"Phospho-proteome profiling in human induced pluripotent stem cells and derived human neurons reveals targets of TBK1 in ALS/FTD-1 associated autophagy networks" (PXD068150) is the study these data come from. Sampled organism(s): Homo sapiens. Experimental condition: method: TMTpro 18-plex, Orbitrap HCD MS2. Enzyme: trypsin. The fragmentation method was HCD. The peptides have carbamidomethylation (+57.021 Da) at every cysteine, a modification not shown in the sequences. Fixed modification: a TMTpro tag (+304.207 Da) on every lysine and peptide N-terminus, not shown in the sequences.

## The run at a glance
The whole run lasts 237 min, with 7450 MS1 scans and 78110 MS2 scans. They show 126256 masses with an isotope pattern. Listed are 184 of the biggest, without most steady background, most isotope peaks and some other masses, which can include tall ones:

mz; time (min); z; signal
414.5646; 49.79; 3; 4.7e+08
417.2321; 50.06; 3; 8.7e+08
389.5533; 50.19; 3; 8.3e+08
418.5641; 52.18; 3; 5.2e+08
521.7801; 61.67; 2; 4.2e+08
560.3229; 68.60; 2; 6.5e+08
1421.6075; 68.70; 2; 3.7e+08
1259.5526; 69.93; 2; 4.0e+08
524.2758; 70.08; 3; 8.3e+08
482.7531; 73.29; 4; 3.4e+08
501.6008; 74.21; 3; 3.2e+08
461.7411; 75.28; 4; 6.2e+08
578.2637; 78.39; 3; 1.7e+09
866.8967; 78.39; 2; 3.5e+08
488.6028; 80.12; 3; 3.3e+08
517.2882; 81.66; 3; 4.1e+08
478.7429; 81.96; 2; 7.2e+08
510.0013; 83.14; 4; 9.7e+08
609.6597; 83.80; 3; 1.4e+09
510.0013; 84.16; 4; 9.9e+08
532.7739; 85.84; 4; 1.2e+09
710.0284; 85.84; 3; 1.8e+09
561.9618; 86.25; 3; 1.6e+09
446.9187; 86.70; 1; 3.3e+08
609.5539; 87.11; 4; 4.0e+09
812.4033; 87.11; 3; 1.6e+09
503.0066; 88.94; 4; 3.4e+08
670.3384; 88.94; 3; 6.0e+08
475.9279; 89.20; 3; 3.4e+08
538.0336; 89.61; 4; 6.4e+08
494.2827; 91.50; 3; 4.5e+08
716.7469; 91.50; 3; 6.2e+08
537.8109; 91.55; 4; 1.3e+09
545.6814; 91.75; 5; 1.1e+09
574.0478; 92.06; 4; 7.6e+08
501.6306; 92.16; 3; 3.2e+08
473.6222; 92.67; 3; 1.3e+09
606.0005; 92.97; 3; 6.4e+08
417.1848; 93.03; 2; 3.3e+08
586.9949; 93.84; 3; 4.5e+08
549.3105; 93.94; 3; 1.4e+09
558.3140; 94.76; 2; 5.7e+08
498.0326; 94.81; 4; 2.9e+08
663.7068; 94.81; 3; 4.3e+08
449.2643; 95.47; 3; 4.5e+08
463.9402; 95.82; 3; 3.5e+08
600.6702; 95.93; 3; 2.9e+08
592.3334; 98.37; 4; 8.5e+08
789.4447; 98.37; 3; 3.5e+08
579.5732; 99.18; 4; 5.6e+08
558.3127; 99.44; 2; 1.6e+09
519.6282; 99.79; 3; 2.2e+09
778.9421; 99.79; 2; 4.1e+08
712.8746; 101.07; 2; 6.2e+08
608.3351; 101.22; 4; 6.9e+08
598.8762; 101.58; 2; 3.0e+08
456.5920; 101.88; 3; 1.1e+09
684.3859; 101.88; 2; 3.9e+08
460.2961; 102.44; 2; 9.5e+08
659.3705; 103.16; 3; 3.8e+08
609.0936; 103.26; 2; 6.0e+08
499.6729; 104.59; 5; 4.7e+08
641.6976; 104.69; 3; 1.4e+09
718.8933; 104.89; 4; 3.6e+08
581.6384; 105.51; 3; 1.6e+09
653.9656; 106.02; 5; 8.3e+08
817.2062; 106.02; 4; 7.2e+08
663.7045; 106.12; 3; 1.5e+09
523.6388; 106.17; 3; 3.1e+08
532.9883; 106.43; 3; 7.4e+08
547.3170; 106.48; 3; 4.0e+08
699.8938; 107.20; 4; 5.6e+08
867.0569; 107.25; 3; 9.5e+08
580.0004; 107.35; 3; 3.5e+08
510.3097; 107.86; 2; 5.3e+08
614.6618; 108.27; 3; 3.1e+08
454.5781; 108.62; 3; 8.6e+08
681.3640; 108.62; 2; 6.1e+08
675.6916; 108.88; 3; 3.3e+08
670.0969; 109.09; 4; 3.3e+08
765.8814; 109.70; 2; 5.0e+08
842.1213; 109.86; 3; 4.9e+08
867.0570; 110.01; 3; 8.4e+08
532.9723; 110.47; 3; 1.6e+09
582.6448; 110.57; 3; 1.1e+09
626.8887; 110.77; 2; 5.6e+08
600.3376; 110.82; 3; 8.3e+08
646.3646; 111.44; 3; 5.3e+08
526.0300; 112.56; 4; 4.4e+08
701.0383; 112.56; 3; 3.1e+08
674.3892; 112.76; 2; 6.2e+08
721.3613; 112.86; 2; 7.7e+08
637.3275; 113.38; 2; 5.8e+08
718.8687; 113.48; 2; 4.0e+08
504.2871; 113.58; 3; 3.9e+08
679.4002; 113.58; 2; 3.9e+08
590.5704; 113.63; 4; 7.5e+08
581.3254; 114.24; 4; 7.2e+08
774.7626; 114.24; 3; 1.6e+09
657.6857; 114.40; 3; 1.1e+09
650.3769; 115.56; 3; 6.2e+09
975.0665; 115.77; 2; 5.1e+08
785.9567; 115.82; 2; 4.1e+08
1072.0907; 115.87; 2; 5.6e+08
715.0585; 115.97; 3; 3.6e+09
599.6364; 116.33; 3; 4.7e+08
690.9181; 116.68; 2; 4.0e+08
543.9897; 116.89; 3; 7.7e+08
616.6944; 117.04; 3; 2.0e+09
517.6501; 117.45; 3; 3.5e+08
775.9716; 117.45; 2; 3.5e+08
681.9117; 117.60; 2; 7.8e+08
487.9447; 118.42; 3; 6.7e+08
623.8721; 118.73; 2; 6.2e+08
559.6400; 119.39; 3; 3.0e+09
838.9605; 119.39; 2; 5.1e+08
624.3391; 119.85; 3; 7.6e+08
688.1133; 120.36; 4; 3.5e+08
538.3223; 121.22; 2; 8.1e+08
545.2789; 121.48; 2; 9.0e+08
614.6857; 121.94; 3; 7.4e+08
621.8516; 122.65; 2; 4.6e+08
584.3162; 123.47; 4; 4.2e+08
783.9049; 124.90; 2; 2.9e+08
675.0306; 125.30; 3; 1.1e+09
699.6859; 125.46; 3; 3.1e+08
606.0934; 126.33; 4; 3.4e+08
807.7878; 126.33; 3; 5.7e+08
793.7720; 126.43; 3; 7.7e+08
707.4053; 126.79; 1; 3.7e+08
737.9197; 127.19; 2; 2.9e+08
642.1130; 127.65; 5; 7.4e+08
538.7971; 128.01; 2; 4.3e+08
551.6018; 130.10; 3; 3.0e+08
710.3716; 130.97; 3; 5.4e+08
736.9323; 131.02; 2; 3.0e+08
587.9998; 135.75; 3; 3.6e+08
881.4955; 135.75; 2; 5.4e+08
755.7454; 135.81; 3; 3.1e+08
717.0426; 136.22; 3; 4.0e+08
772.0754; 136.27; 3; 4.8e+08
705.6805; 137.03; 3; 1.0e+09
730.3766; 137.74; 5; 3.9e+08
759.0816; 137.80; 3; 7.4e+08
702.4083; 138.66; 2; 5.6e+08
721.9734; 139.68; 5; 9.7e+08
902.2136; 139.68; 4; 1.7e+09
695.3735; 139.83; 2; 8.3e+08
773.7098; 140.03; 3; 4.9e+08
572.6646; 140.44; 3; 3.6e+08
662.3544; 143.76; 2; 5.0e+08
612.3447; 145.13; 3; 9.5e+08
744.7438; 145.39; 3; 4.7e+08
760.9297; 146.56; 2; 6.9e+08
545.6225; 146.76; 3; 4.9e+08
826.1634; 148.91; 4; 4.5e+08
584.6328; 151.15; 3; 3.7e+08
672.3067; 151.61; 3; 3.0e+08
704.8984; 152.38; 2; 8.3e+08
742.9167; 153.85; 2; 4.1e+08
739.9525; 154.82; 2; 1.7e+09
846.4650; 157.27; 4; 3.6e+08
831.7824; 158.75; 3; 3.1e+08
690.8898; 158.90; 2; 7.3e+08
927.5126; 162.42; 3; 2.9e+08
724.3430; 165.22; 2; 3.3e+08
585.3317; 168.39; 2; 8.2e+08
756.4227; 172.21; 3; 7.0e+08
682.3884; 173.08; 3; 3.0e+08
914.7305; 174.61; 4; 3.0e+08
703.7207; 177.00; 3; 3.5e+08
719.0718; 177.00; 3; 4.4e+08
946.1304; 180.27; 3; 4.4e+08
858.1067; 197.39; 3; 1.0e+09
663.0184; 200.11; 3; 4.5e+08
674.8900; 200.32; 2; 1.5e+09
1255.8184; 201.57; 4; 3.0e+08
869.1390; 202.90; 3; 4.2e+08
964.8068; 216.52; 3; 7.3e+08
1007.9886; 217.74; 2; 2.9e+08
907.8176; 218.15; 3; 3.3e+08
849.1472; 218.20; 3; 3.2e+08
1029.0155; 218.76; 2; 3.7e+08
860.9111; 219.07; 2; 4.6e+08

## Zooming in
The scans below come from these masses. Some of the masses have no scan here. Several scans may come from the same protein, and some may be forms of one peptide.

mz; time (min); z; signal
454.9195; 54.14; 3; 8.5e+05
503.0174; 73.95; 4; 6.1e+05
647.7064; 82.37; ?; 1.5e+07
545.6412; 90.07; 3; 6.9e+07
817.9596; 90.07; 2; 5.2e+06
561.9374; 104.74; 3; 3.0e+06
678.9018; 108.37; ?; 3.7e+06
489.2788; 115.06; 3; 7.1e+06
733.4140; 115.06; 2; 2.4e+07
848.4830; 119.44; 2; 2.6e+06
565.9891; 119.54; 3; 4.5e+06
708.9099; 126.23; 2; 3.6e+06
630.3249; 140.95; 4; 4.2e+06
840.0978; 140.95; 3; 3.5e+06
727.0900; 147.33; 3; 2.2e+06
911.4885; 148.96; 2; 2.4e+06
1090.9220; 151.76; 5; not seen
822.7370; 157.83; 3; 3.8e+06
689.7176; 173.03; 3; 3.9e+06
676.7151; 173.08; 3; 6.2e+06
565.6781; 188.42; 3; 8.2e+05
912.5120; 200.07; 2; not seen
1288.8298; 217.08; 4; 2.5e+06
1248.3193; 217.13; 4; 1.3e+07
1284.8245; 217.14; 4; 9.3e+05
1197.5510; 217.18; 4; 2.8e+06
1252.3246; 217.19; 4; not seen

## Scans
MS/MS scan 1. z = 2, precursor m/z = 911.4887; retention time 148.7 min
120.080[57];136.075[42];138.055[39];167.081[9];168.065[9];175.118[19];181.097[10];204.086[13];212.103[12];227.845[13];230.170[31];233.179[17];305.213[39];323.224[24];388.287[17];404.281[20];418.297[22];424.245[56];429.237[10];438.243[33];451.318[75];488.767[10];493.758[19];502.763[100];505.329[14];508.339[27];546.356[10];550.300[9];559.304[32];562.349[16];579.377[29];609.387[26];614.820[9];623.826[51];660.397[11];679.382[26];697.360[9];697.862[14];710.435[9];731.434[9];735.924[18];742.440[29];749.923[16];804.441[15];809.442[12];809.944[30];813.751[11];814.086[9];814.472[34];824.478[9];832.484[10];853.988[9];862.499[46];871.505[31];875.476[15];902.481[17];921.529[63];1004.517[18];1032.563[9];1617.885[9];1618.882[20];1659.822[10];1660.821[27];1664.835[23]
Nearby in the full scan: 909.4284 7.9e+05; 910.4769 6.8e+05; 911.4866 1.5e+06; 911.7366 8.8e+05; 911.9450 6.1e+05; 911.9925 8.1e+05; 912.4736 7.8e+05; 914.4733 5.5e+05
Peak annotations: y1 +K 451.318, b1 +L 418.297, b2 +Q 546.356, b3 +N 660.397, b4 +A 731.434, b5 +T 832.484, b5-H2O 814.472, precursor-H3PO4(2+) 862.499, precursor-H2O(2+) 902.481, imm(F) 120.080, whole tag 305.213
Leading candidate: LQNATPT(ph)NFK
Reliability: probable
Runners-up: LQNAT(ph)PTNFK (unlikely)
The doubt is over which residue is modified.

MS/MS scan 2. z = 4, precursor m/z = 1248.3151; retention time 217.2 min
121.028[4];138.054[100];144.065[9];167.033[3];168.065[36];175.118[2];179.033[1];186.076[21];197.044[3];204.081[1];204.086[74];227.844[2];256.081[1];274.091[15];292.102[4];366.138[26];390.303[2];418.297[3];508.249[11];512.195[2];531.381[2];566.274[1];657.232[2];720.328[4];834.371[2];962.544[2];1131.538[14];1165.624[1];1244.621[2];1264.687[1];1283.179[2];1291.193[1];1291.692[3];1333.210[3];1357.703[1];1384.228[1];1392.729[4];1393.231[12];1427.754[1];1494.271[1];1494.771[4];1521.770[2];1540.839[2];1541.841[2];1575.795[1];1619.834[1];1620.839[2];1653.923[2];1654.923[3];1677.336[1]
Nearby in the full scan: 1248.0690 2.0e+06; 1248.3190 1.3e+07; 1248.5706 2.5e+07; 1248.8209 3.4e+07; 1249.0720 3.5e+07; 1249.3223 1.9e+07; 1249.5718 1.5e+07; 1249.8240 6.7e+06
Peak annotations: y1 +R 175.118, y4 +GFE 508.249, y6 +PD 720.328, y7 +N 834.371, y10 +PSL 1131.538, y10(2+) 566.274, y11 +L 1244.621, y12 +L 1357.703, y14 +VY 1619.834, b1 +L 418.297, b2 +L 531.381, b6 962.544, a1 390.303, HexNAc fragment 138.054, HexNAc fragment 144.065, HexNAc-2H2O 168.065, HexNAc-H2O 186.076, HexNAc 204.086, NeuAc-H2O 274.091, NeuAc 292.102, HexHexNAc 366.138, HexHexNAcFuc 512.195, HexHexNAcNeuAc 657.232, Y0(2+) 1291.193, Y1(2+) 1392.729, Y2(2+) 1494.271, Y0(2+) M+1 1291.692, Y1(2+) M+1 1393.231, y14 M+1 1620.839
Leading candidate: LLNTTDVYLLPSLNPDGFER with an N-glycan of about 2409 Da, composition not settled
Reliability: probable

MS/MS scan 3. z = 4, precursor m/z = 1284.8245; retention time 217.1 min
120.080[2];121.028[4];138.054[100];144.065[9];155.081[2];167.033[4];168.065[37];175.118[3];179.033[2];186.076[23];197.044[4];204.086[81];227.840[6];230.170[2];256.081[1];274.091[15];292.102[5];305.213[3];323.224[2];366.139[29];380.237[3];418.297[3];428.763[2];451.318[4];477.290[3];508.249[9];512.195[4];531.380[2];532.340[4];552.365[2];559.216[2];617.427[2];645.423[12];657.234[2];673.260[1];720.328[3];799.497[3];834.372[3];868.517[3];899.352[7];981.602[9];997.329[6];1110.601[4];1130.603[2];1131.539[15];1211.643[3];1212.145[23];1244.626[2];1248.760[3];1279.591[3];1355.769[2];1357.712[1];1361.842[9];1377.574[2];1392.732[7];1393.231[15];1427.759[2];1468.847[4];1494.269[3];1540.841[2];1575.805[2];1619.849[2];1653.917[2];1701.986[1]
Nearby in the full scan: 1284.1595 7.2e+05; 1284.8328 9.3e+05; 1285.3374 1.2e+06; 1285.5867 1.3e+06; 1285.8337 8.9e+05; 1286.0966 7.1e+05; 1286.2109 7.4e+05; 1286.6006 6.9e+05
Peak annotations: y1 +R 175.118, y4 +GFE 508.249, y6 +PD 720.328, y7 +N 834.372, y10 +PSL 1131.539, y11 +L 1244.626, y12 +L 1357.712, y14 +VY 1619.849, b1 +L 418.297, b2 +L 531.380, b3 +N 645.423, a3 617.427, HexNAc fragment 138.054, HexNAc fragment 144.065, HexNAc-2H2O 168.065, HexNAc-H2O 186.076, HexNAc 204.086, NeuAc-H2O 274.091, NeuAc 292.102, HexHexNAc 366.139, HexHexNAcFuc 512.195, HexHexNAcNeuAc 657.234, Y1(2+) 1392.732, Y2(2+) 1494.269, imm(F) 120.080, whole tag 305.213, Y1(2+) M+1 1393.231
Leading candidate: LLN(HexNAc5Hex5Fuc1NeuAc2)TTDVYLLPSLNPDGFER as its M+1 isotope
Reliability: probable

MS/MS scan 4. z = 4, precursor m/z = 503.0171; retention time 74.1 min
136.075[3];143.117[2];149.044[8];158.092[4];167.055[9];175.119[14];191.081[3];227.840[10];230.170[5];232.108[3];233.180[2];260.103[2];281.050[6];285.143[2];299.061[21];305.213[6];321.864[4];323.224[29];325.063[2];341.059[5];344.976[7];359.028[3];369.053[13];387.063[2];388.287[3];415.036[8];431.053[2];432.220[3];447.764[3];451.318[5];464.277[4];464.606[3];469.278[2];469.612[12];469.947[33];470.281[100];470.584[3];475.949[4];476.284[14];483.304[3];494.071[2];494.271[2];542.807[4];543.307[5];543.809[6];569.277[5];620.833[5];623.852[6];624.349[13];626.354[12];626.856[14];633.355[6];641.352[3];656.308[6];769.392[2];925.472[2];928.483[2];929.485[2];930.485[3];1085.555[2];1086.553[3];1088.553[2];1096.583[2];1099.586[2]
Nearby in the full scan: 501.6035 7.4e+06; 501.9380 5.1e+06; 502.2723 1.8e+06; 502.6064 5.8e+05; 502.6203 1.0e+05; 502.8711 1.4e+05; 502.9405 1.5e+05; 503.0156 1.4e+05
Peak annotations: y1 +R 175.119, y3 +QE 432.220, y4 +H 569.277, y4(2+) 285.143, y5 +S 656.308, y6 +L 769.392, b4(2+) 483.304, b6(2+) +CD 620.833, y1-NH3 158.092, whole tag 305.213
Leading candidate: KGGNCDLSHQER
Reliability: probable

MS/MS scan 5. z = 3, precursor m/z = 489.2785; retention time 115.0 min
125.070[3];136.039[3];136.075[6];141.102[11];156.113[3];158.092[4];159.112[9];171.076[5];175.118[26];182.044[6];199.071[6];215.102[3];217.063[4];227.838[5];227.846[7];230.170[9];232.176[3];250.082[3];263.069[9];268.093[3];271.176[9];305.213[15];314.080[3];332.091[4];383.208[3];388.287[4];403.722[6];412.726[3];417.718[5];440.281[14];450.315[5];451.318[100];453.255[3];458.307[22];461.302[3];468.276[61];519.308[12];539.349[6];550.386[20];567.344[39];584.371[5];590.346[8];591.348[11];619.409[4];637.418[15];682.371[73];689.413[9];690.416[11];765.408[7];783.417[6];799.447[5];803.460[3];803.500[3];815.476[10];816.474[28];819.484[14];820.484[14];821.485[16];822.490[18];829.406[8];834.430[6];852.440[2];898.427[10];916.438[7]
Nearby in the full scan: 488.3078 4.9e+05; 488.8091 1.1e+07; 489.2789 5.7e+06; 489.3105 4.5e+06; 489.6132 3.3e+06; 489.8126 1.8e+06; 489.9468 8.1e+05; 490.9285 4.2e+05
Peak annotations: y1 +K 451.318, y2 +V 550.386, y3 +S 637.418, b1 +Y 468.276, b2 +V 567.344, b3 +D 682.371, b4 +M(ox) 829.406, b5 +S 916.438, y3-H2O 619.409, b4-CH4SO 765.408, b5-CH4SO 852.440, b5-H2O 898.427, a1 440.281, a2 539.349, VD internal 215.102, DM(ox) internal 263.069, imm(Y) 136.075, whole tag 305.213
Leading candidate: YVDM(ox)SVK
Reliability: confident

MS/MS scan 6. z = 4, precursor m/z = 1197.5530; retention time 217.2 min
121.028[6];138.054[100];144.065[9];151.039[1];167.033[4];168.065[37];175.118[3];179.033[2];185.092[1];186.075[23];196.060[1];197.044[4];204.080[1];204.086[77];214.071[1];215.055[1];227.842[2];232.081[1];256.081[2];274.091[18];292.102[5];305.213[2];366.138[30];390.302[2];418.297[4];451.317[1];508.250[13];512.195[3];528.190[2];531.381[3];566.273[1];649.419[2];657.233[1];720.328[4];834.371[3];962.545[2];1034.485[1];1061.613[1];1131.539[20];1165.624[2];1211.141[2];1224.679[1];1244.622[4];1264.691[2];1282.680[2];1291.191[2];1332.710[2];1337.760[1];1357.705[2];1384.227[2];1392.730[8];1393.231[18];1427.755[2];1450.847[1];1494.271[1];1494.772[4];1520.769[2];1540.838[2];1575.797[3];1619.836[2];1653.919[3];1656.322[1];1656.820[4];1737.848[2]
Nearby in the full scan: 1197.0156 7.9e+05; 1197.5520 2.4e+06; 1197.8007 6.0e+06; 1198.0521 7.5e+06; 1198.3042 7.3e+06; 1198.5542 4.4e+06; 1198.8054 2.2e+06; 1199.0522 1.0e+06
Peak annotations: y1 +R 175.118, y4 +GFE 508.250, y6 +PD 720.328, y7 +N 834.371, y9 +SL 1034.485, y10 +P 1131.539, y10(2+) 566.273, y11 +L 1244.622, y12 +L 1357.705, y13 +Y 1520.769, y14 +V 1619.836, b1 +L 418.297, b2 +L 531.381, b6 962.545, b7 +V 1061.613, b8 +Y 1224.679, b9 +L 1337.760, b10 +L 1450.847, a1 390.302, HexNAc fragment 138.054, HexNAc fragment 144.065, HexNAc-2H2O 168.065, HexNAc-H2O 186.075, HexNAc 204.086, NeuAc-H2O 274.091, NeuAc 292.102, HexHexNAc 366.138, HexHexNAcFuc 512.195, Hex2HexNAc 528.190, HexHexNAcNeuAc 657.233, Y0(2+) 1291.191, Y1(2+) 1392.730, Y2(2+) 1494.271, Y4(2+) 1656.322, PS internal 185.092, whole tag 305.213, Y1(2+) M+1 1393.231, Y2(2+) M+1 1494.772, Y4(2+) M+1 1656.820
Leading candidate: LLNTTDVYLLPSLNPDGFER carrying about 2206 Da of N-glycan of unsettled composition
Reliability: probable

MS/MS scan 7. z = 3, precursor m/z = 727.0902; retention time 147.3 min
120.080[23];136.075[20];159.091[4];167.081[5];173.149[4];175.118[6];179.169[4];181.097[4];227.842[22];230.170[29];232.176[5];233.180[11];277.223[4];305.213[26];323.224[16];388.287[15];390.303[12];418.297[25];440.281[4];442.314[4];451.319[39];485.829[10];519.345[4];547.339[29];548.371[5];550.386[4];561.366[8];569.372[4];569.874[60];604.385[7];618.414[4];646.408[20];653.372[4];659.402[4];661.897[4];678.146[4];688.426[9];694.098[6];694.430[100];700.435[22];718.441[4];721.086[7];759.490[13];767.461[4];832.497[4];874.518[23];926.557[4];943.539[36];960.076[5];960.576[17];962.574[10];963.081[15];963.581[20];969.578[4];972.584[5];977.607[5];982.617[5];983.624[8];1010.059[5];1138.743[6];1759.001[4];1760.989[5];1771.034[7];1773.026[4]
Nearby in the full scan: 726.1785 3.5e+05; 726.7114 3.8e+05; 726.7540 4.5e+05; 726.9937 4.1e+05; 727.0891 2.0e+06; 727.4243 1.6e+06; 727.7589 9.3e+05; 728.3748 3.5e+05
Peak annotations: y1 +K 451.319, y2(2+) +K 442.314, y3(2+) +S 485.829, y5 +PA 1138.743, y5(2+) 569.874, y6(2+) +S(ph) 653.372, b1 +I 418.297, b2 +E 547.339, b3 +V 646.408, b4 +L 759.490, b5 +D 874.518, y5-NH3(2+) 561.366, y6-H3PO4(2+) 604.385, y7-H3PO4(2+) 661.897, y8-H3PO4(2+) 718.441, y10-H3PO4(2+) 832.497, b6-H3PO4 943.539, a1 390.303, a2 519.345, a3 618.414, precursor-H3PO4(3+) 694.430, precursor-H2O(3+) 721.086, PASK internal 688.426, whole tag 305.213
Leading candidate: IEVLDS(ph)PASKK
Reliability: confident

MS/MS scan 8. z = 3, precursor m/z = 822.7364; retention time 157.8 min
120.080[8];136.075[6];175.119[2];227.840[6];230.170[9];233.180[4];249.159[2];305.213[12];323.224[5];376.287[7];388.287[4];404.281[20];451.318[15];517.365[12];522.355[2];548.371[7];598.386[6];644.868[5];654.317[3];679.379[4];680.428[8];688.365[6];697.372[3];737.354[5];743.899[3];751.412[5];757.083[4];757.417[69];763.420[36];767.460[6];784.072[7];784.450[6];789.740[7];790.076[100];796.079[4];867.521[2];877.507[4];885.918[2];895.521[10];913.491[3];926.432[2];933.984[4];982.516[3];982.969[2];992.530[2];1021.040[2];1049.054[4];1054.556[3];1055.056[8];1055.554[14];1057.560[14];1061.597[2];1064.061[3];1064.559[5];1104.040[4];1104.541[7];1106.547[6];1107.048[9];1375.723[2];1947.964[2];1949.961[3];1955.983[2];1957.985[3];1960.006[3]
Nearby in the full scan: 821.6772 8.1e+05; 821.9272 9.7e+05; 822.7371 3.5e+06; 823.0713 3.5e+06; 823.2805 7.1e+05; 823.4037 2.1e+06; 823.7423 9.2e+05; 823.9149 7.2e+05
Peak annotations: y1 +K 451.318, y2 +F 598.386, y4 +GE 784.450, y5 +E 913.491, y8(2+) +ARS(ph) 654.317, b1 +V 404.281, b2 +I 517.365, b3 +Y 680.428, b4 +S 767.460, b5 +Q 895.521, y6-H3PO4 982.516, y10-H3PO4(2+) 737.354, y13-H3PO4(2+) 926.432, y14-H3PO4(2+) 982.969, b5-H2O 877.507, b7-H3PO4 1061.597, b9-H3PO4(2+) 644.868, b13-H3PO4(2+) 885.918, a1 376.287, a5 867.521, precursor-H3PO4(3+) 790.076, imm(F) 120.080, imm(Y) 136.075, whole tag 305.213
Leading candidate: VIYSQPS(ph)ARS(ph)EGEFK
Reliability: confident

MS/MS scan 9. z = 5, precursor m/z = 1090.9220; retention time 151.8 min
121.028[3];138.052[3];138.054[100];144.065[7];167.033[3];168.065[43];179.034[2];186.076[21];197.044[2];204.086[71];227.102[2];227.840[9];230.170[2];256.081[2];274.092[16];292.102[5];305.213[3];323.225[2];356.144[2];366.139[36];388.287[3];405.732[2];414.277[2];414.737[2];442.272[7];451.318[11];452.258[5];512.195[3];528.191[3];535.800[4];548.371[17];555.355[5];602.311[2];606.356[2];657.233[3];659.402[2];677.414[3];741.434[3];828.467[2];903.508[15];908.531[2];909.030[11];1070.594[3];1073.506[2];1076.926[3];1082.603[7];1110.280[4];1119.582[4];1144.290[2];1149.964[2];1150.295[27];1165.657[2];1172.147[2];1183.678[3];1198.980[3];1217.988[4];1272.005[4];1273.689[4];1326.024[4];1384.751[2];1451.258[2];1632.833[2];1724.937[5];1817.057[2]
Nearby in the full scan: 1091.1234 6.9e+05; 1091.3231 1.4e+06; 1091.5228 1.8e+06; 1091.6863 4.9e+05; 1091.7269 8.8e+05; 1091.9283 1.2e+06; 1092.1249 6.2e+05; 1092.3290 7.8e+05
Peak annotations: y1 +K 451.318, y2 +P 548.371, y3 +E 677.414, y5 +PE 903.508, y5(2+) 452.258, y7 +SE 1119.582, b1 +H 442.272, b2 +I 555.355, b3 +W 741.434, b4 +S 828.467, b4(2+) 414.737, b6 +LE 1070.594, b6(2+) 535.800, b7 +I 1183.678, b9 +SN 1384.751, b10 +K 1817.057, b10(2+) 909.030, b10(3+) 606.356, b15(2+) 1172.147, y3-H2O 659.402, b4-H2O(2+) 405.732, b7-H2O 1165.657, a1 414.277, HexNAc fragment 138.054, HexNAc fragment 144.065, HexNAc-2H2O 168.065, HexNAc-H2O 186.076, HexNAc 204.086, NeuAc-H2O 274.092, NeuAc 292.102, HexHexNAc 366.139, Hex2HexNAc 528.191, HexHexNAcNeuAc 657.233, Y0(3+) 1082.603, Y1(3+) 1150.295, Y2(3+) 1217.988, Y3(3+) 1272.005, Y4(3+) 1326.024, Y1(2+) 1724.937, EP internal 227.102, EPE internal 356.144, whole tag 305.213
Leading candidate: HIWSLEISNKPNVSEPEEPK, glycosylated (about 2205 Da of glycan, composition uncertain)
Reliability: probable

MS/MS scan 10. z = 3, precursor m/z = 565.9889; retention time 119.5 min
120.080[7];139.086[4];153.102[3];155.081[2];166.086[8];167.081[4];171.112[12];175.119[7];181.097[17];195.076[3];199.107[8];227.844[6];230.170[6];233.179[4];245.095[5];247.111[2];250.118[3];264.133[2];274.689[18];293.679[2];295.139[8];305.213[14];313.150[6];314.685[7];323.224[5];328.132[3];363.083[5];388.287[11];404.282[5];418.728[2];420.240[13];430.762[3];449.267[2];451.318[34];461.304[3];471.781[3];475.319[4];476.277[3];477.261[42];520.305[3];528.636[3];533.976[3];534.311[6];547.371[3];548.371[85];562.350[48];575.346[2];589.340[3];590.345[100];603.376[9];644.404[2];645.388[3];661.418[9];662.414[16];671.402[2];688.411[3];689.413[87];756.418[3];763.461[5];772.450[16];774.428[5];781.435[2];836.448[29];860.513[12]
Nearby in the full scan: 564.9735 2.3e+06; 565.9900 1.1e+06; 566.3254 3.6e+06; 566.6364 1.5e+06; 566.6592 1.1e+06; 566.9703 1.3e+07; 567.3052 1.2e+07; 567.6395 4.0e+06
Peak annotations: y1 +K 451.318, y2 +P 548.371, y2(2+) 274.689, y3 +N 662.414, y4 +T 763.461, y5 +P 860.513, y5(2+) 430.762, b1 +D 420.240, b2 +G 477.261, b3 +I 590.345, b4 +V 689.413, b5 +M(ox) 836.448, y3-H2O 644.404, y3-NH3 645.388, b4-H2O 671.402, b5-CH4SO 772.450, a2 449.267, a3 562.350, a4 661.418, GI internal 171.112, PT-H2O internal 181.097, PT internal 199.107, M(ox)P internal 245.095, VM(ox) internal 247.111, PTN-H2O internal 295.139, PTN internal 313.150, whole tag 305.213
Leading candidate: DGIVM(ox)PTNPK
Reliability: confident

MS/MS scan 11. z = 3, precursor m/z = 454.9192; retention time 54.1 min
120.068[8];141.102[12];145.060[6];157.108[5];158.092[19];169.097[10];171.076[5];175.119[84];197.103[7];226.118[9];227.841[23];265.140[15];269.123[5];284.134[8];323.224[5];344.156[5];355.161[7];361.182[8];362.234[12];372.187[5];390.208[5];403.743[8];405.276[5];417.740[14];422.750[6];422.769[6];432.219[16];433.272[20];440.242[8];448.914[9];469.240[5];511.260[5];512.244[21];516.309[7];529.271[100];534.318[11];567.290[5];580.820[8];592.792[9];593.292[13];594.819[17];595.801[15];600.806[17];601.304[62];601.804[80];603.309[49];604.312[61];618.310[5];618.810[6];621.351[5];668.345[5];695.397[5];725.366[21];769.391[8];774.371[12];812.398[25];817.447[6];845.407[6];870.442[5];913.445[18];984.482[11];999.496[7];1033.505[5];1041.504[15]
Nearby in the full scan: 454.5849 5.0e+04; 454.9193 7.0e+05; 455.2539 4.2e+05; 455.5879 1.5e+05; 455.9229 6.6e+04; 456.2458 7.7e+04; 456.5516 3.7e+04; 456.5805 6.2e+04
Peak annotations: y1 +R 175.119, y3 +GE 361.182, y4 +A 432.219, y5 +P 529.271, y5(2+) 265.140, b1 +G 362.234, b2 +A 433.272, b3 +T 534.318, b4 +S 621.351, b6(2+) +GR 417.740, b10(2+) 594.819, y1-H2O 157.108, y1-NH3 158.092, y3-NH3 344.156, y5-H2O 511.260, y5-NH3 512.244, y6-NH3 668.345, y7-NH3 725.366, y8-NH3 812.398, y9-NH3 913.445, y10-NH3 984.482, b3-H2O 516.309, b6-NH3 817.447, a2 405.276, precursor-H2O(3+) 448.914, PA-CO internal 141.102, SG internal 145.060, PA internal 169.097, PAG internal 226.118, PAGE internal 355.161
Leading candidate: GATSGRPAGER
Reliability: confident

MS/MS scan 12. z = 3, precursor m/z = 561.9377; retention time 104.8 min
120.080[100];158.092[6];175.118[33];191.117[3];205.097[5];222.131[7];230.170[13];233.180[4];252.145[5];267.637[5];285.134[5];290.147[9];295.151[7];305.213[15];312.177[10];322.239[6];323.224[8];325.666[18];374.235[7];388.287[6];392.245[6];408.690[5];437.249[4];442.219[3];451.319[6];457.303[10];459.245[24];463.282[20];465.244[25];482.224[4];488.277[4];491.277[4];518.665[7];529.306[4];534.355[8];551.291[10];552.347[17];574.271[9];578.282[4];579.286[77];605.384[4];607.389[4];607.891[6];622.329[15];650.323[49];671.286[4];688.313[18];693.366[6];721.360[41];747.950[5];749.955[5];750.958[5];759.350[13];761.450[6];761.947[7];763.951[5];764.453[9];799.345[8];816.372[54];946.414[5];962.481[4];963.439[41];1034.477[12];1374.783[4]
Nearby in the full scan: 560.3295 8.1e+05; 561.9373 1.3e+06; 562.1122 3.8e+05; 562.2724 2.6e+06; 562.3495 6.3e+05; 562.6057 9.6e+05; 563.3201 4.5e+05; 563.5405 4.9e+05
Peak annotations: y1 +R 175.118, y2 +H 312.177, y3 +F 459.245, y4 +D 574.271, y5 +N 688.313, y6 +A 759.350, y7 +G 816.372, y7(2+) 408.690, y8 +F 963.439, y8(2+) 482.224, y9 +A 1034.477, b1 +C 465.244, b2 +N 579.286, b3 +A 650.323, b4 +A 721.360, y1-NH3 158.092, y2-NH3 295.151, y3-NH3 442.219, y5-NH3 671.286, y7-NH3 799.345, y8-NH3 946.414, a1 437.249, a2 551.291, a3 622.329, a4 693.366, FG internal 205.097, FH internal 285.134, AAF internal 290.147, imm(F) 120.080, whole tag 305.213
Leading candidate: CNAAFGANDFHR
Reliability: confident

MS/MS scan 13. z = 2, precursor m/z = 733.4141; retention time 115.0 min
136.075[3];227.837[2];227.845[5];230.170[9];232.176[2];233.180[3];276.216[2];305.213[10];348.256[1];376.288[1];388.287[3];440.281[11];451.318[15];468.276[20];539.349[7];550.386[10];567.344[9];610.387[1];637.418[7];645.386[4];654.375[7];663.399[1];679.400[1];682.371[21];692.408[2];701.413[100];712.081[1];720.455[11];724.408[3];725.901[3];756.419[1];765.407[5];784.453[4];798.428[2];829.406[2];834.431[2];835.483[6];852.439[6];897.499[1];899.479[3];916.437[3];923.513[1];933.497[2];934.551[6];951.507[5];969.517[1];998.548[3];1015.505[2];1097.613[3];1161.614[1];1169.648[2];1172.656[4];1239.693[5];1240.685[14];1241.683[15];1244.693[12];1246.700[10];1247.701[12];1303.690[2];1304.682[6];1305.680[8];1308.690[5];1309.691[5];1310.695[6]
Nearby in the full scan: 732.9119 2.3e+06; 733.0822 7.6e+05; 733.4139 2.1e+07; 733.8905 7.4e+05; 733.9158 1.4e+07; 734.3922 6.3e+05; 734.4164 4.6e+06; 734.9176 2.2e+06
The same neutral mass as scan 5, in a different charge state and at about the same time. Recurring here: that scan's b1, b2, b3, b4, b5, y1, y2 and y3.
Peak annotations: y1 +K 451.318, y2 +V 550.386, y3 +S 637.418, y4 +M(ox) 784.453, y5 +D 899.479, y6 +V 998.548, b1 +Y 468.276, b2 +V 567.344, b3 +D 682.371, b4 +M(ox) 829.406, b5 +S 916.437, b6 +V 1015.505, y4-CH4SO 720.455, y5-CH4SO 835.483, y6-CH4SO 934.551, b4-CH4SO 765.407, b5-CH4SO 852.439, b6-CH4SO 951.507, a1 440.281, a2 539.349, a3 654.375, precursor-CH4SO(2+) 701.413, precursor-H2O(2+) 724.408, imm(Y) 136.075, whole tag 305.213
Leading candidate: YVDM(ox)SVK
Reliability: confident

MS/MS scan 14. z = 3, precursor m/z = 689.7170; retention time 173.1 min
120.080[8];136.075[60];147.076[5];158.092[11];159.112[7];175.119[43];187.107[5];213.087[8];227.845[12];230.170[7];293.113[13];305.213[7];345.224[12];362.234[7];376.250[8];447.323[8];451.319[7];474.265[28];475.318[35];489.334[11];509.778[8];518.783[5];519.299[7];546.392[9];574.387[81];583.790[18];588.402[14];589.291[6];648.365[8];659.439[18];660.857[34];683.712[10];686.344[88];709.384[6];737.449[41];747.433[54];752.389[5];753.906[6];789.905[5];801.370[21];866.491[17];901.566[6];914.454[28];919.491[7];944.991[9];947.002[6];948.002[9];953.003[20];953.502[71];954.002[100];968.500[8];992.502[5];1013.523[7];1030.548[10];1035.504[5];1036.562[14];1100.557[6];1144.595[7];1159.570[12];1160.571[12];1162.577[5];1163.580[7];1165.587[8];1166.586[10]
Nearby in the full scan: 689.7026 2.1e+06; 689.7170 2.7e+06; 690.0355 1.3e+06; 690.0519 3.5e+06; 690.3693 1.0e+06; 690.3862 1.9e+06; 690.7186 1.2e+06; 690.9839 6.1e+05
Peak annotations: y1 +R 175.119, y6 648.365, y7 +V 747.433, y11(2+) 583.790, y15(2+) 789.905, b1 +A 376.250, b2 +I 489.334, b3 +V 588.402, b4 +A 659.439, b6 +IE 901.566, y1-NH3 158.092, y10-NH3 1035.504, precursor-H2O(3+) 683.712, whole tag 305.213
Leading candidate: AIVAIENPADVSVISSR with a sodium ion in place of a proton (+21.982 Da); the site is not settled
Reliability: probable

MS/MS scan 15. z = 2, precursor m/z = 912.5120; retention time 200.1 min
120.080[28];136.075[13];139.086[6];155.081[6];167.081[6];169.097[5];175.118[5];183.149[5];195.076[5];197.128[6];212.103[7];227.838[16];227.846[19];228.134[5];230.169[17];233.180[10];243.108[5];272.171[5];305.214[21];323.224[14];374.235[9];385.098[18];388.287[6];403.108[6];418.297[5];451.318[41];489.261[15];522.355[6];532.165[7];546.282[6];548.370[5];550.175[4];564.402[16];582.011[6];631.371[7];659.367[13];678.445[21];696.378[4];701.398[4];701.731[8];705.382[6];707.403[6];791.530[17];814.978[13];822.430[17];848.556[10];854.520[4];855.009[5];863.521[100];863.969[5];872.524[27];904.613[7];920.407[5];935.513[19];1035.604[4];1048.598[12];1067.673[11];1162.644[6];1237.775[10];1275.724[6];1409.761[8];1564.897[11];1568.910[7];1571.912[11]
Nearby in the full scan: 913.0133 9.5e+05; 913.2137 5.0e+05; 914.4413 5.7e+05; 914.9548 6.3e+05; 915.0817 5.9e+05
Peak annotations: y1 +K 451.318, y2 +L 564.402, y3 +N 678.445, y4 +I 791.530, y5 +I 904.613, y6 +Y 1067.673, y8 +GI 1237.775, b5 920.407, b2-H3PO4 489.261, b3-H3PO4 546.282, b4-H3PO4 659.367, b5-H3PO4 822.430, b6-H3PO4 935.513, b7-H3PO4 1048.598, b8-H3PO4 1162.644, b9-H3PO4 1275.724, precursor-H3PO4(2+) 863.521, IN internal 228.134, imm(Y) 136.075, whole tag 305.214
Leading candidate: S(ph)DGIYIINLK
Reliability: confident

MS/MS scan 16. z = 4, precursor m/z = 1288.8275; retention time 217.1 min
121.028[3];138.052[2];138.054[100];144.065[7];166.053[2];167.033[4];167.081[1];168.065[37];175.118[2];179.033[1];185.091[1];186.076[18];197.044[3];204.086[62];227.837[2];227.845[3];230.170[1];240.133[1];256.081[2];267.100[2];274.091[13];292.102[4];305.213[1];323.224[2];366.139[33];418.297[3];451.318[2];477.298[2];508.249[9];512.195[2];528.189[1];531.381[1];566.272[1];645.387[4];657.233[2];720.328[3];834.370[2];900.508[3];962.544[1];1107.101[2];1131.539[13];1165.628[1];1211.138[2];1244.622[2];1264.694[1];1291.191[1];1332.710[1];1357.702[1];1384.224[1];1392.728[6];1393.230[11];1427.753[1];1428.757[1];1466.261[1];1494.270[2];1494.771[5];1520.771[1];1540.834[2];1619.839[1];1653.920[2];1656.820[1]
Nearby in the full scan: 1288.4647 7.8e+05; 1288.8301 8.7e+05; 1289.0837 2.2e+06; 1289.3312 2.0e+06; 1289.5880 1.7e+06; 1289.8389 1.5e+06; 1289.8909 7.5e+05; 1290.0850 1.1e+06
Peak annotations: y1 +R 175.118, y4 +GFE 508.249, y6 +PD 720.328, y7 +N 834.370, y10 +PSL 1131.539, y10(2+) 566.272, y11 +L 1244.622, y12 +L 1357.702, y13 +Y 1520.771, y14 +V 1619.839, b1 +L 418.297, b2 +L 531.381, b6 962.544, HexNAc fragment 138.054, HexNAc fragment 144.065, HexNAc-2H2O 168.065, HexNAc-H2O 186.076, HexNAc 204.086, NeuAc-H2O 274.091, NeuAc 292.102, HexHexNAc 366.139, HexHexNAcFuc 512.195, Hex2HexNAc 528.189, HexHexNAcNeuAc 657.233, Y0(2+) 1291.191, Y1(2+) 1392.728, Y2(2+) 1494.270, PS-H2O internal 167.081, PS internal 185.091, whole tag 305.213, Y1(2+) M+1 1393.230, Y2(2+) M+1 1494.771
Leading candidate: LLNTTDVYLLPSLNPDGFER with an N-glycan of about 2571 Da, composition not settled
Reliability: probable

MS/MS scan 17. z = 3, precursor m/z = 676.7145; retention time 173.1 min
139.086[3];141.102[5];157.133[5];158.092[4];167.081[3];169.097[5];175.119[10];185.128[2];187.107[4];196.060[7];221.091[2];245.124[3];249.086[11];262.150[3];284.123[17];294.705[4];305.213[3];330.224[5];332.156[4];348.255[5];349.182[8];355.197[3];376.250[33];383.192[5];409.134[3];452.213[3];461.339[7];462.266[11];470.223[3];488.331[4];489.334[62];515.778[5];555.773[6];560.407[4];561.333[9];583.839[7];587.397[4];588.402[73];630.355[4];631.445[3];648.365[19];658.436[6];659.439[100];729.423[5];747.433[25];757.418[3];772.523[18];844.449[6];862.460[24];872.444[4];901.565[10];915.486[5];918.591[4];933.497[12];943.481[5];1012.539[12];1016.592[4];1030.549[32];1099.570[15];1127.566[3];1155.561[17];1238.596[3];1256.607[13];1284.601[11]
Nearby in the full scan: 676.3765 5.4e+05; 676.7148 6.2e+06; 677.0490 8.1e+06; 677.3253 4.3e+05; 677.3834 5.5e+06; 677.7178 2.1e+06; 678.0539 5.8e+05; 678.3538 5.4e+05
Against scan 14, this peptide measures about 39.01 Da lighter. The peaks in common include that scan's b1, b2, b3, b4, b6, y1, y6 and y7.
Peak annotations: y1 +R 175.119, y2 +S 262.150, y3 +S 349.182, y4 +I 462.266, y5 +V 561.333, y6 +S 648.365, y7 +V 747.433, y8 +D 862.460, y9 +A 933.497, y10 +P 1030.549, y10(2+) 515.778, y11 +N(-nh3) 1127.566, y12 +E 1256.607, b1 +A 376.250, b2 +I 489.334, b3 +V 588.402, b4 +A 659.439, b5 +I 772.523, b6 +E 901.565, y1-NH3 158.092, y2-NH3 245.124, y3-NH3 332.156, y6-H2O 630.355, y7-H2O 729.423, y8-H2O 844.449, y9-H2O 915.486, y10-H2O 1012.539, y11-NH3(2+) 555.773, y12-H2O 1238.596, a1 348.255, a2 461.339, a3 560.407, a4 631.445, PA-CO internal 141.102, AI-CO internal 157.133, PA internal 169.097, AI internal 185.128, VS internal 187.107, PAD internal 284.123, PADV internal 383.192, PADVS internal 470.223, whole tag 305.213
Leading candidate: AIVAIEN(-nh3)PADVSVISSR
Reliability: probable

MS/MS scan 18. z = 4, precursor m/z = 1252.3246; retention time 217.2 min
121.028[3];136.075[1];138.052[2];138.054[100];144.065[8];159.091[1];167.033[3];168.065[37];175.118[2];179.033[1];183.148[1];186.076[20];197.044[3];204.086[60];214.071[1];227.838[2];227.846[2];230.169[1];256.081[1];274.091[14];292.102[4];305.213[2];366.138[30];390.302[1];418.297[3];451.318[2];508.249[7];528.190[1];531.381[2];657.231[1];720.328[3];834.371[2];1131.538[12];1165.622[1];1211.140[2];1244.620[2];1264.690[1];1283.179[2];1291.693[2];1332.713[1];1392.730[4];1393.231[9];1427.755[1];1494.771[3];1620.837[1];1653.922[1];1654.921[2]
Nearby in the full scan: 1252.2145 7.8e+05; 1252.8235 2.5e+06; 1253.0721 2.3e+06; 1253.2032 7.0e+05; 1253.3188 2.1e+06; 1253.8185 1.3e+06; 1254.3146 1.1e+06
Peak annotations: no ion series assigned
Leading candidate: no confident match

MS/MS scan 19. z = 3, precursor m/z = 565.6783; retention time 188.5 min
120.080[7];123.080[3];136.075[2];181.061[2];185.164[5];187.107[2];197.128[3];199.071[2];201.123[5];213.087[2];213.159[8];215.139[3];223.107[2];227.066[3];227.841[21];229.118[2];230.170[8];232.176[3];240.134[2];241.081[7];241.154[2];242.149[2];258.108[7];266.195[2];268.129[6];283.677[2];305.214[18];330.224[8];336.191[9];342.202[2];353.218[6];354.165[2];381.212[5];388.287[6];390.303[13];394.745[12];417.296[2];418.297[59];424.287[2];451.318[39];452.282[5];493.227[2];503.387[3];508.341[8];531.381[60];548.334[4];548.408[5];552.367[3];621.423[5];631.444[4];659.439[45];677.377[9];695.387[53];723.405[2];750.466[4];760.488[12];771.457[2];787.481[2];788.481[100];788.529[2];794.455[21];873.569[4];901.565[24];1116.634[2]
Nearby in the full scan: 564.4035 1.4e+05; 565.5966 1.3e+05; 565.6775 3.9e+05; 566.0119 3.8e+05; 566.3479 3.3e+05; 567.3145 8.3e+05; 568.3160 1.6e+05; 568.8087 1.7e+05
Peak annotations: y1 +K 451.318, y2(2+) +D 283.677, y3 +E 695.387, y4 +V 794.455, b1 +L 418.297, b2 +L 531.381, b3 +Q 659.439, b4 +E 788.481, b5 +L 901.565, y2-H2O 548.334, y3-H2O 677.377, b4-NH3 771.457, a1 390.303, a2 503.387, a3 631.444, a4 760.488, a5 873.569, LV-CO internal 185.164, VE-CO internal 201.123, LV internal 213.159, VE internal 229.118, LQ internal 242.149, QE internal 258.108, ELV internal 342.202, whole tag 305.214
Leading candidate: LLQELVEDK
Reliability: confident

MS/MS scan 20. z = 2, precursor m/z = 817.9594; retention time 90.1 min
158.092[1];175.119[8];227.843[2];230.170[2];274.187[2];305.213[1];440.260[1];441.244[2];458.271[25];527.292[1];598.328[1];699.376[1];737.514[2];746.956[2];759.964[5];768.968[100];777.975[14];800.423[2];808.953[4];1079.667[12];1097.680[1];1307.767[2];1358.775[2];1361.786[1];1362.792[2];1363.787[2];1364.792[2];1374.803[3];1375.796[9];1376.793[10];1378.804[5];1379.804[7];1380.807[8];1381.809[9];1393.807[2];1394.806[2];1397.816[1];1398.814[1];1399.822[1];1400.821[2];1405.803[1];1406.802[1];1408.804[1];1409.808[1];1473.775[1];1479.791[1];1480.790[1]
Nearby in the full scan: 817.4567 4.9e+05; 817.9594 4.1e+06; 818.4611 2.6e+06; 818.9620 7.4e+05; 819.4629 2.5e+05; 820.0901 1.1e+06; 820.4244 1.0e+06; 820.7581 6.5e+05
Peak annotations: y1 +R 175.119, y2 +V 274.187, y4 +PS 458.271, b1 +K 737.514, y1-NH3 158.092, y4-H2O 440.260, y4-NH3 441.244, y5-H3PO4 527.292, y6-H3PO4 598.328, y7-H3PO4 699.376, y8-H3PO4 800.423, b5-H3PO4 1079.667, precursor-H3PO4(2+) 768.968, precursor-H2O(2+) 808.953, whole tag 305.213
Leading candidate: KTTAS(ph)PSVR
Reliability: confident

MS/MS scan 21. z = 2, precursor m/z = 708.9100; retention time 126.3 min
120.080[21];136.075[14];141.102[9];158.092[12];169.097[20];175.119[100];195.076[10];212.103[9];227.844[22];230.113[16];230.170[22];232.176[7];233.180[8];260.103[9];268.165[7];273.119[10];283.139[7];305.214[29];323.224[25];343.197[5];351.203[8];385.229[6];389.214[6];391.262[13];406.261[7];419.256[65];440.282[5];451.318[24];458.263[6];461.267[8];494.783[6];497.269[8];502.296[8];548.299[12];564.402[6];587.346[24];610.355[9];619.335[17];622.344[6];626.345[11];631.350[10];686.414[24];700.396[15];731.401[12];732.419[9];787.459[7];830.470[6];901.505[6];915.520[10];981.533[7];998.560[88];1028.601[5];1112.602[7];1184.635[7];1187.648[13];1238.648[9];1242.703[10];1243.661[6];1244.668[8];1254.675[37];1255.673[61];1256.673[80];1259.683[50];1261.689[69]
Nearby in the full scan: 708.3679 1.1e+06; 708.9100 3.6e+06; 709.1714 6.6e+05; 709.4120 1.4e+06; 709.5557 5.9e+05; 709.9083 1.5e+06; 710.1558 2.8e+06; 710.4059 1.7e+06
Peak annotations: y1 +R 175.119, y3 +VD 389.214, y4 +L 502.296, y6 +TQ 731.401, y7 +V 830.470, y8 +A 901.505, y9 +P 998.560, b1 +N 419.256, b3 +PA 587.346, b4 +V 686.414, b5 +T 787.459, b6 +Q 915.520, b7 +L 1028.601, b9 +VD 1242.703, y1-NH3 158.092, y2-NH3 273.119, y9-NH3 981.533, a1 391.262, precursor-NH3(2+) 700.396, PAV internal 268.165, TQL internal 343.197, PAVTQ internal 497.269, PAVTQL internal 610.355, whole tag 305.214
Leading candidate: NPAVTQLVDR
Reliability: confident

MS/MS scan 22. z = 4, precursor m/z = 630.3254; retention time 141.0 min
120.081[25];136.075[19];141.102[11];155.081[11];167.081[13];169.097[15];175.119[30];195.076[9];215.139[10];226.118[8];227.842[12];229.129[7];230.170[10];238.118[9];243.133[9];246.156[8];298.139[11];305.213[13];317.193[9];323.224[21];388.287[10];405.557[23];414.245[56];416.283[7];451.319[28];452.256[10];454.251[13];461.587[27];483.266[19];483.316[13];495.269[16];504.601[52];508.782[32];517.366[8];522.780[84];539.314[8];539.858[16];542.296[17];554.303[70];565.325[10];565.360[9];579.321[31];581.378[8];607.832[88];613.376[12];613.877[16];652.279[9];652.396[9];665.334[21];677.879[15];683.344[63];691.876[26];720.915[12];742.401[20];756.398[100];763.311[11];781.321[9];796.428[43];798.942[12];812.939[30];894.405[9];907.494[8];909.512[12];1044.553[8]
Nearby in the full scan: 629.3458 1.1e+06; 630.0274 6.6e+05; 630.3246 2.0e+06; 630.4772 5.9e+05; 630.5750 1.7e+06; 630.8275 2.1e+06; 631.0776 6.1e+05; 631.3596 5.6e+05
Peak annotations: y1 +R 175.119, y2 +A 246.156, y3 +A 317.193, y4 +P 414.245, y6 +AS(ph) 652.279, y7 +E 781.321, y8 +L 894.405, b5 907.494, b5(2+) 454.251, b6 +H 1044.553, b6(2+) 522.780, b7(2+) +L 579.321, b8(2+) +G 607.832, b8(3+) 405.557, b10(2+) +PA 691.876, b10(3+) 461.587, b11(2+) +E 756.398, b11(3+) 504.601, b12(2+) +L 812.939, b12(3+) 542.296, y2-NH3 229.129, y5-H3PO4 483.266, y6-H3PO4 554.303, y7-H3PO4 683.344, y7-H2O 763.311, y8-H3PO4 796.428, y9-H3PO4 909.512, PA-CO internal 141.102, GP internal 155.081, PA internal 169.097, EL-CO internal 215.139, GPA internal 226.118, EL internal 243.133, PAE internal 298.139, imm(Y) 136.075, whole tag 305.213
Leading candidate: REPYGHLGPAELLEAS(ph)PAAR
Reliability: confident

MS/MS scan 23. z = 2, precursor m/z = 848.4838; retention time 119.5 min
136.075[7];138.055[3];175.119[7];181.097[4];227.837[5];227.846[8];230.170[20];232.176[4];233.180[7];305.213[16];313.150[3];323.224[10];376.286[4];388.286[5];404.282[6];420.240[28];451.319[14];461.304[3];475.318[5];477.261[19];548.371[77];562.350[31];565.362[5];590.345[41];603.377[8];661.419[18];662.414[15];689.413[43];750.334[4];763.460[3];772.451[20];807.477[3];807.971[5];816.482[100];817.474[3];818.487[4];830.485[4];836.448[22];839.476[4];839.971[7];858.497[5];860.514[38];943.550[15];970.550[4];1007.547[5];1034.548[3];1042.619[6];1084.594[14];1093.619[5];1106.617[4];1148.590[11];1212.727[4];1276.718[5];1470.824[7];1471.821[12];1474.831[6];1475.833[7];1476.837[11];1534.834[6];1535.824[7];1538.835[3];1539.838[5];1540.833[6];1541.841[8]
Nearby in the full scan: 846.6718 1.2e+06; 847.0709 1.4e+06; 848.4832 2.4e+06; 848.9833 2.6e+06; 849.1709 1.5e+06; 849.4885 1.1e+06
The same neutral mass as scan 10, in a different charge state and at about the same time. The peaks in common include scan 10's b3, b4, b5, y1, y2, y3, y4 and y5.
Peak annotations: y1 +K 451.319, y2 +P 548.371, y3 +N 662.414, y4 +T 763.460, y5 +P 860.514, y6 +M(ox) 1007.547, y7 +V 1106.617, y9 +GI 1276.718, b1 +D 420.240, b2 +G 477.261, b3 +I 590.345, b4 +V 689.413, b5 +M(ox) 836.448, b7 +PT 1034.548, b8 +N 1148.590, y6-CH4SO 943.550, y7-CH4SO 1042.619, y9-CH4SO 1212.727, b5-CH4SO 772.451, b7-CH4SO 970.550, b8-CH4SO 1084.594, a3 562.350, a4 661.419, precursor-CH4SO(2+) 816.482, precursor-H2O(2+) 839.476, precursor-NH3(2+) 839.971, PTN internal 313.150, whole tag 305.213
Leading candidate: DGIVM(ox)PTNPK
Reliability: confident

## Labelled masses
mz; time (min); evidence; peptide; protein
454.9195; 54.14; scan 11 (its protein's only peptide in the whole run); GATSGRPAGER; MINDY1 (rests on one peptide)
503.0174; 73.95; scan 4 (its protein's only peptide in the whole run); KGGNCDLSHQER; DSN1 (rests on one peptide)
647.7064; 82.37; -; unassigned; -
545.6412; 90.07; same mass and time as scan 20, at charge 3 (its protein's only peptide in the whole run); KTTAS(ph)PSVR; RABGAP1 (rests on one peptide)
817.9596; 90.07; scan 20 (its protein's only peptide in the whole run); KTTAS(ph)PSVR; RABGAP1 (rests on one peptide)
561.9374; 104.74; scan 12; CNAAFGANDFHR; RNF20
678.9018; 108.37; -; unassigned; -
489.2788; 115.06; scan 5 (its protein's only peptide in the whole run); YVDM(ox)SVK; ATP5PO (rests on one peptide)
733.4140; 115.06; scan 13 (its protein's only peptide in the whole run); YVDM(ox)SVK; ATP5PO (rests on one peptide)
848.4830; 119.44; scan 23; DGIVM(ox)PTNPK; F11R
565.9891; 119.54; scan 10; DGIVM(ox)PTNPK; F11R
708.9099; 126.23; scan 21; NPAVTQLVDR; CPD
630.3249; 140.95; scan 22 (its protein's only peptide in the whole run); REPYGHLGPAELLEAS(ph)PAAR; RIOX1 (rests on one peptide)
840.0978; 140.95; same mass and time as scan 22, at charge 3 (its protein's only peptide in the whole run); REPYGHLGPAELLEAS(ph)PAAR; RIOX1 (rests on one peptide)
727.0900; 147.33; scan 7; IEVLDS(ph)PASKK; NOPCHAP1
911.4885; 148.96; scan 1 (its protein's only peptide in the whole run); LQNATPT(ph)NFK (site uncertain); TEX10 (rests on one peptide)
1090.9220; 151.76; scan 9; HIWSLEISNKPNVSEPEEPK plus an N-glycan near 2205 Da; its composition is open; CPD
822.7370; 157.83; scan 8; VIYSQPS(ph)ARS(ph)EGEFK; F11R
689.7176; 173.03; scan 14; AIVAIENPADVSVISSR, carrying a sodium ion in place of a proton (+21.982 Da) at an undetermined site; RPSA2 (or a close relative)
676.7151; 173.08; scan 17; AIVAIEN(-nh3)PADVSVISSR; RPSA2 (or a close relative)
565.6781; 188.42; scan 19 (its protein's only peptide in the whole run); LLQELVEDK; AMBRA1 (rests on one peptide)
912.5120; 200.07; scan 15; S(ph)DGIYIINLK; RPSA2 (or a close relative)
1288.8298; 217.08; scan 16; LLNTTDVYLLPSLNPDGFER with an N-glycan of about 2571 Da, composition not settled; CPD
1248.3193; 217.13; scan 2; LLNTTDVYLLPSLNPDGFER, glycosylated (about 2409 Da of glycan, composition uncertain); CPD
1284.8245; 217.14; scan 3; LLN(HexNAc5Hex5Fuc1NeuAc2)TTDVYLLPSLNPDGFER as its M+1 isotope; CPD
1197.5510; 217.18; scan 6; LLNTTDVYLLPSLNPDGFER carrying about 2206 Da of N-glycan of unsettled composition; CPD
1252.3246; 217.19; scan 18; unassigned; -

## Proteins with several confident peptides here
- Scans 2, 3, 6, 9, 16 and 21: 3 peptides of Carboxypeptidase D (CPD, O75976). These scans cover residues 170-189, 967-986 and 1018-1027 of its 1380 residues.
- Scans 8, 10 and 23: 2 peptides of Junctional adhesion molecule A (F11R, Q9Y624). These scans cover residues 169-178 and 278-292 of its 299 residues.
- Scans 14, 15 and 17: 2 peptides of Small ribosomal subunit protein uS2B (RPSA2, A0A8I5KQE6). These scans cover residues 43-52 and 64-80 of its 295 residues. Each could also come from a close relative.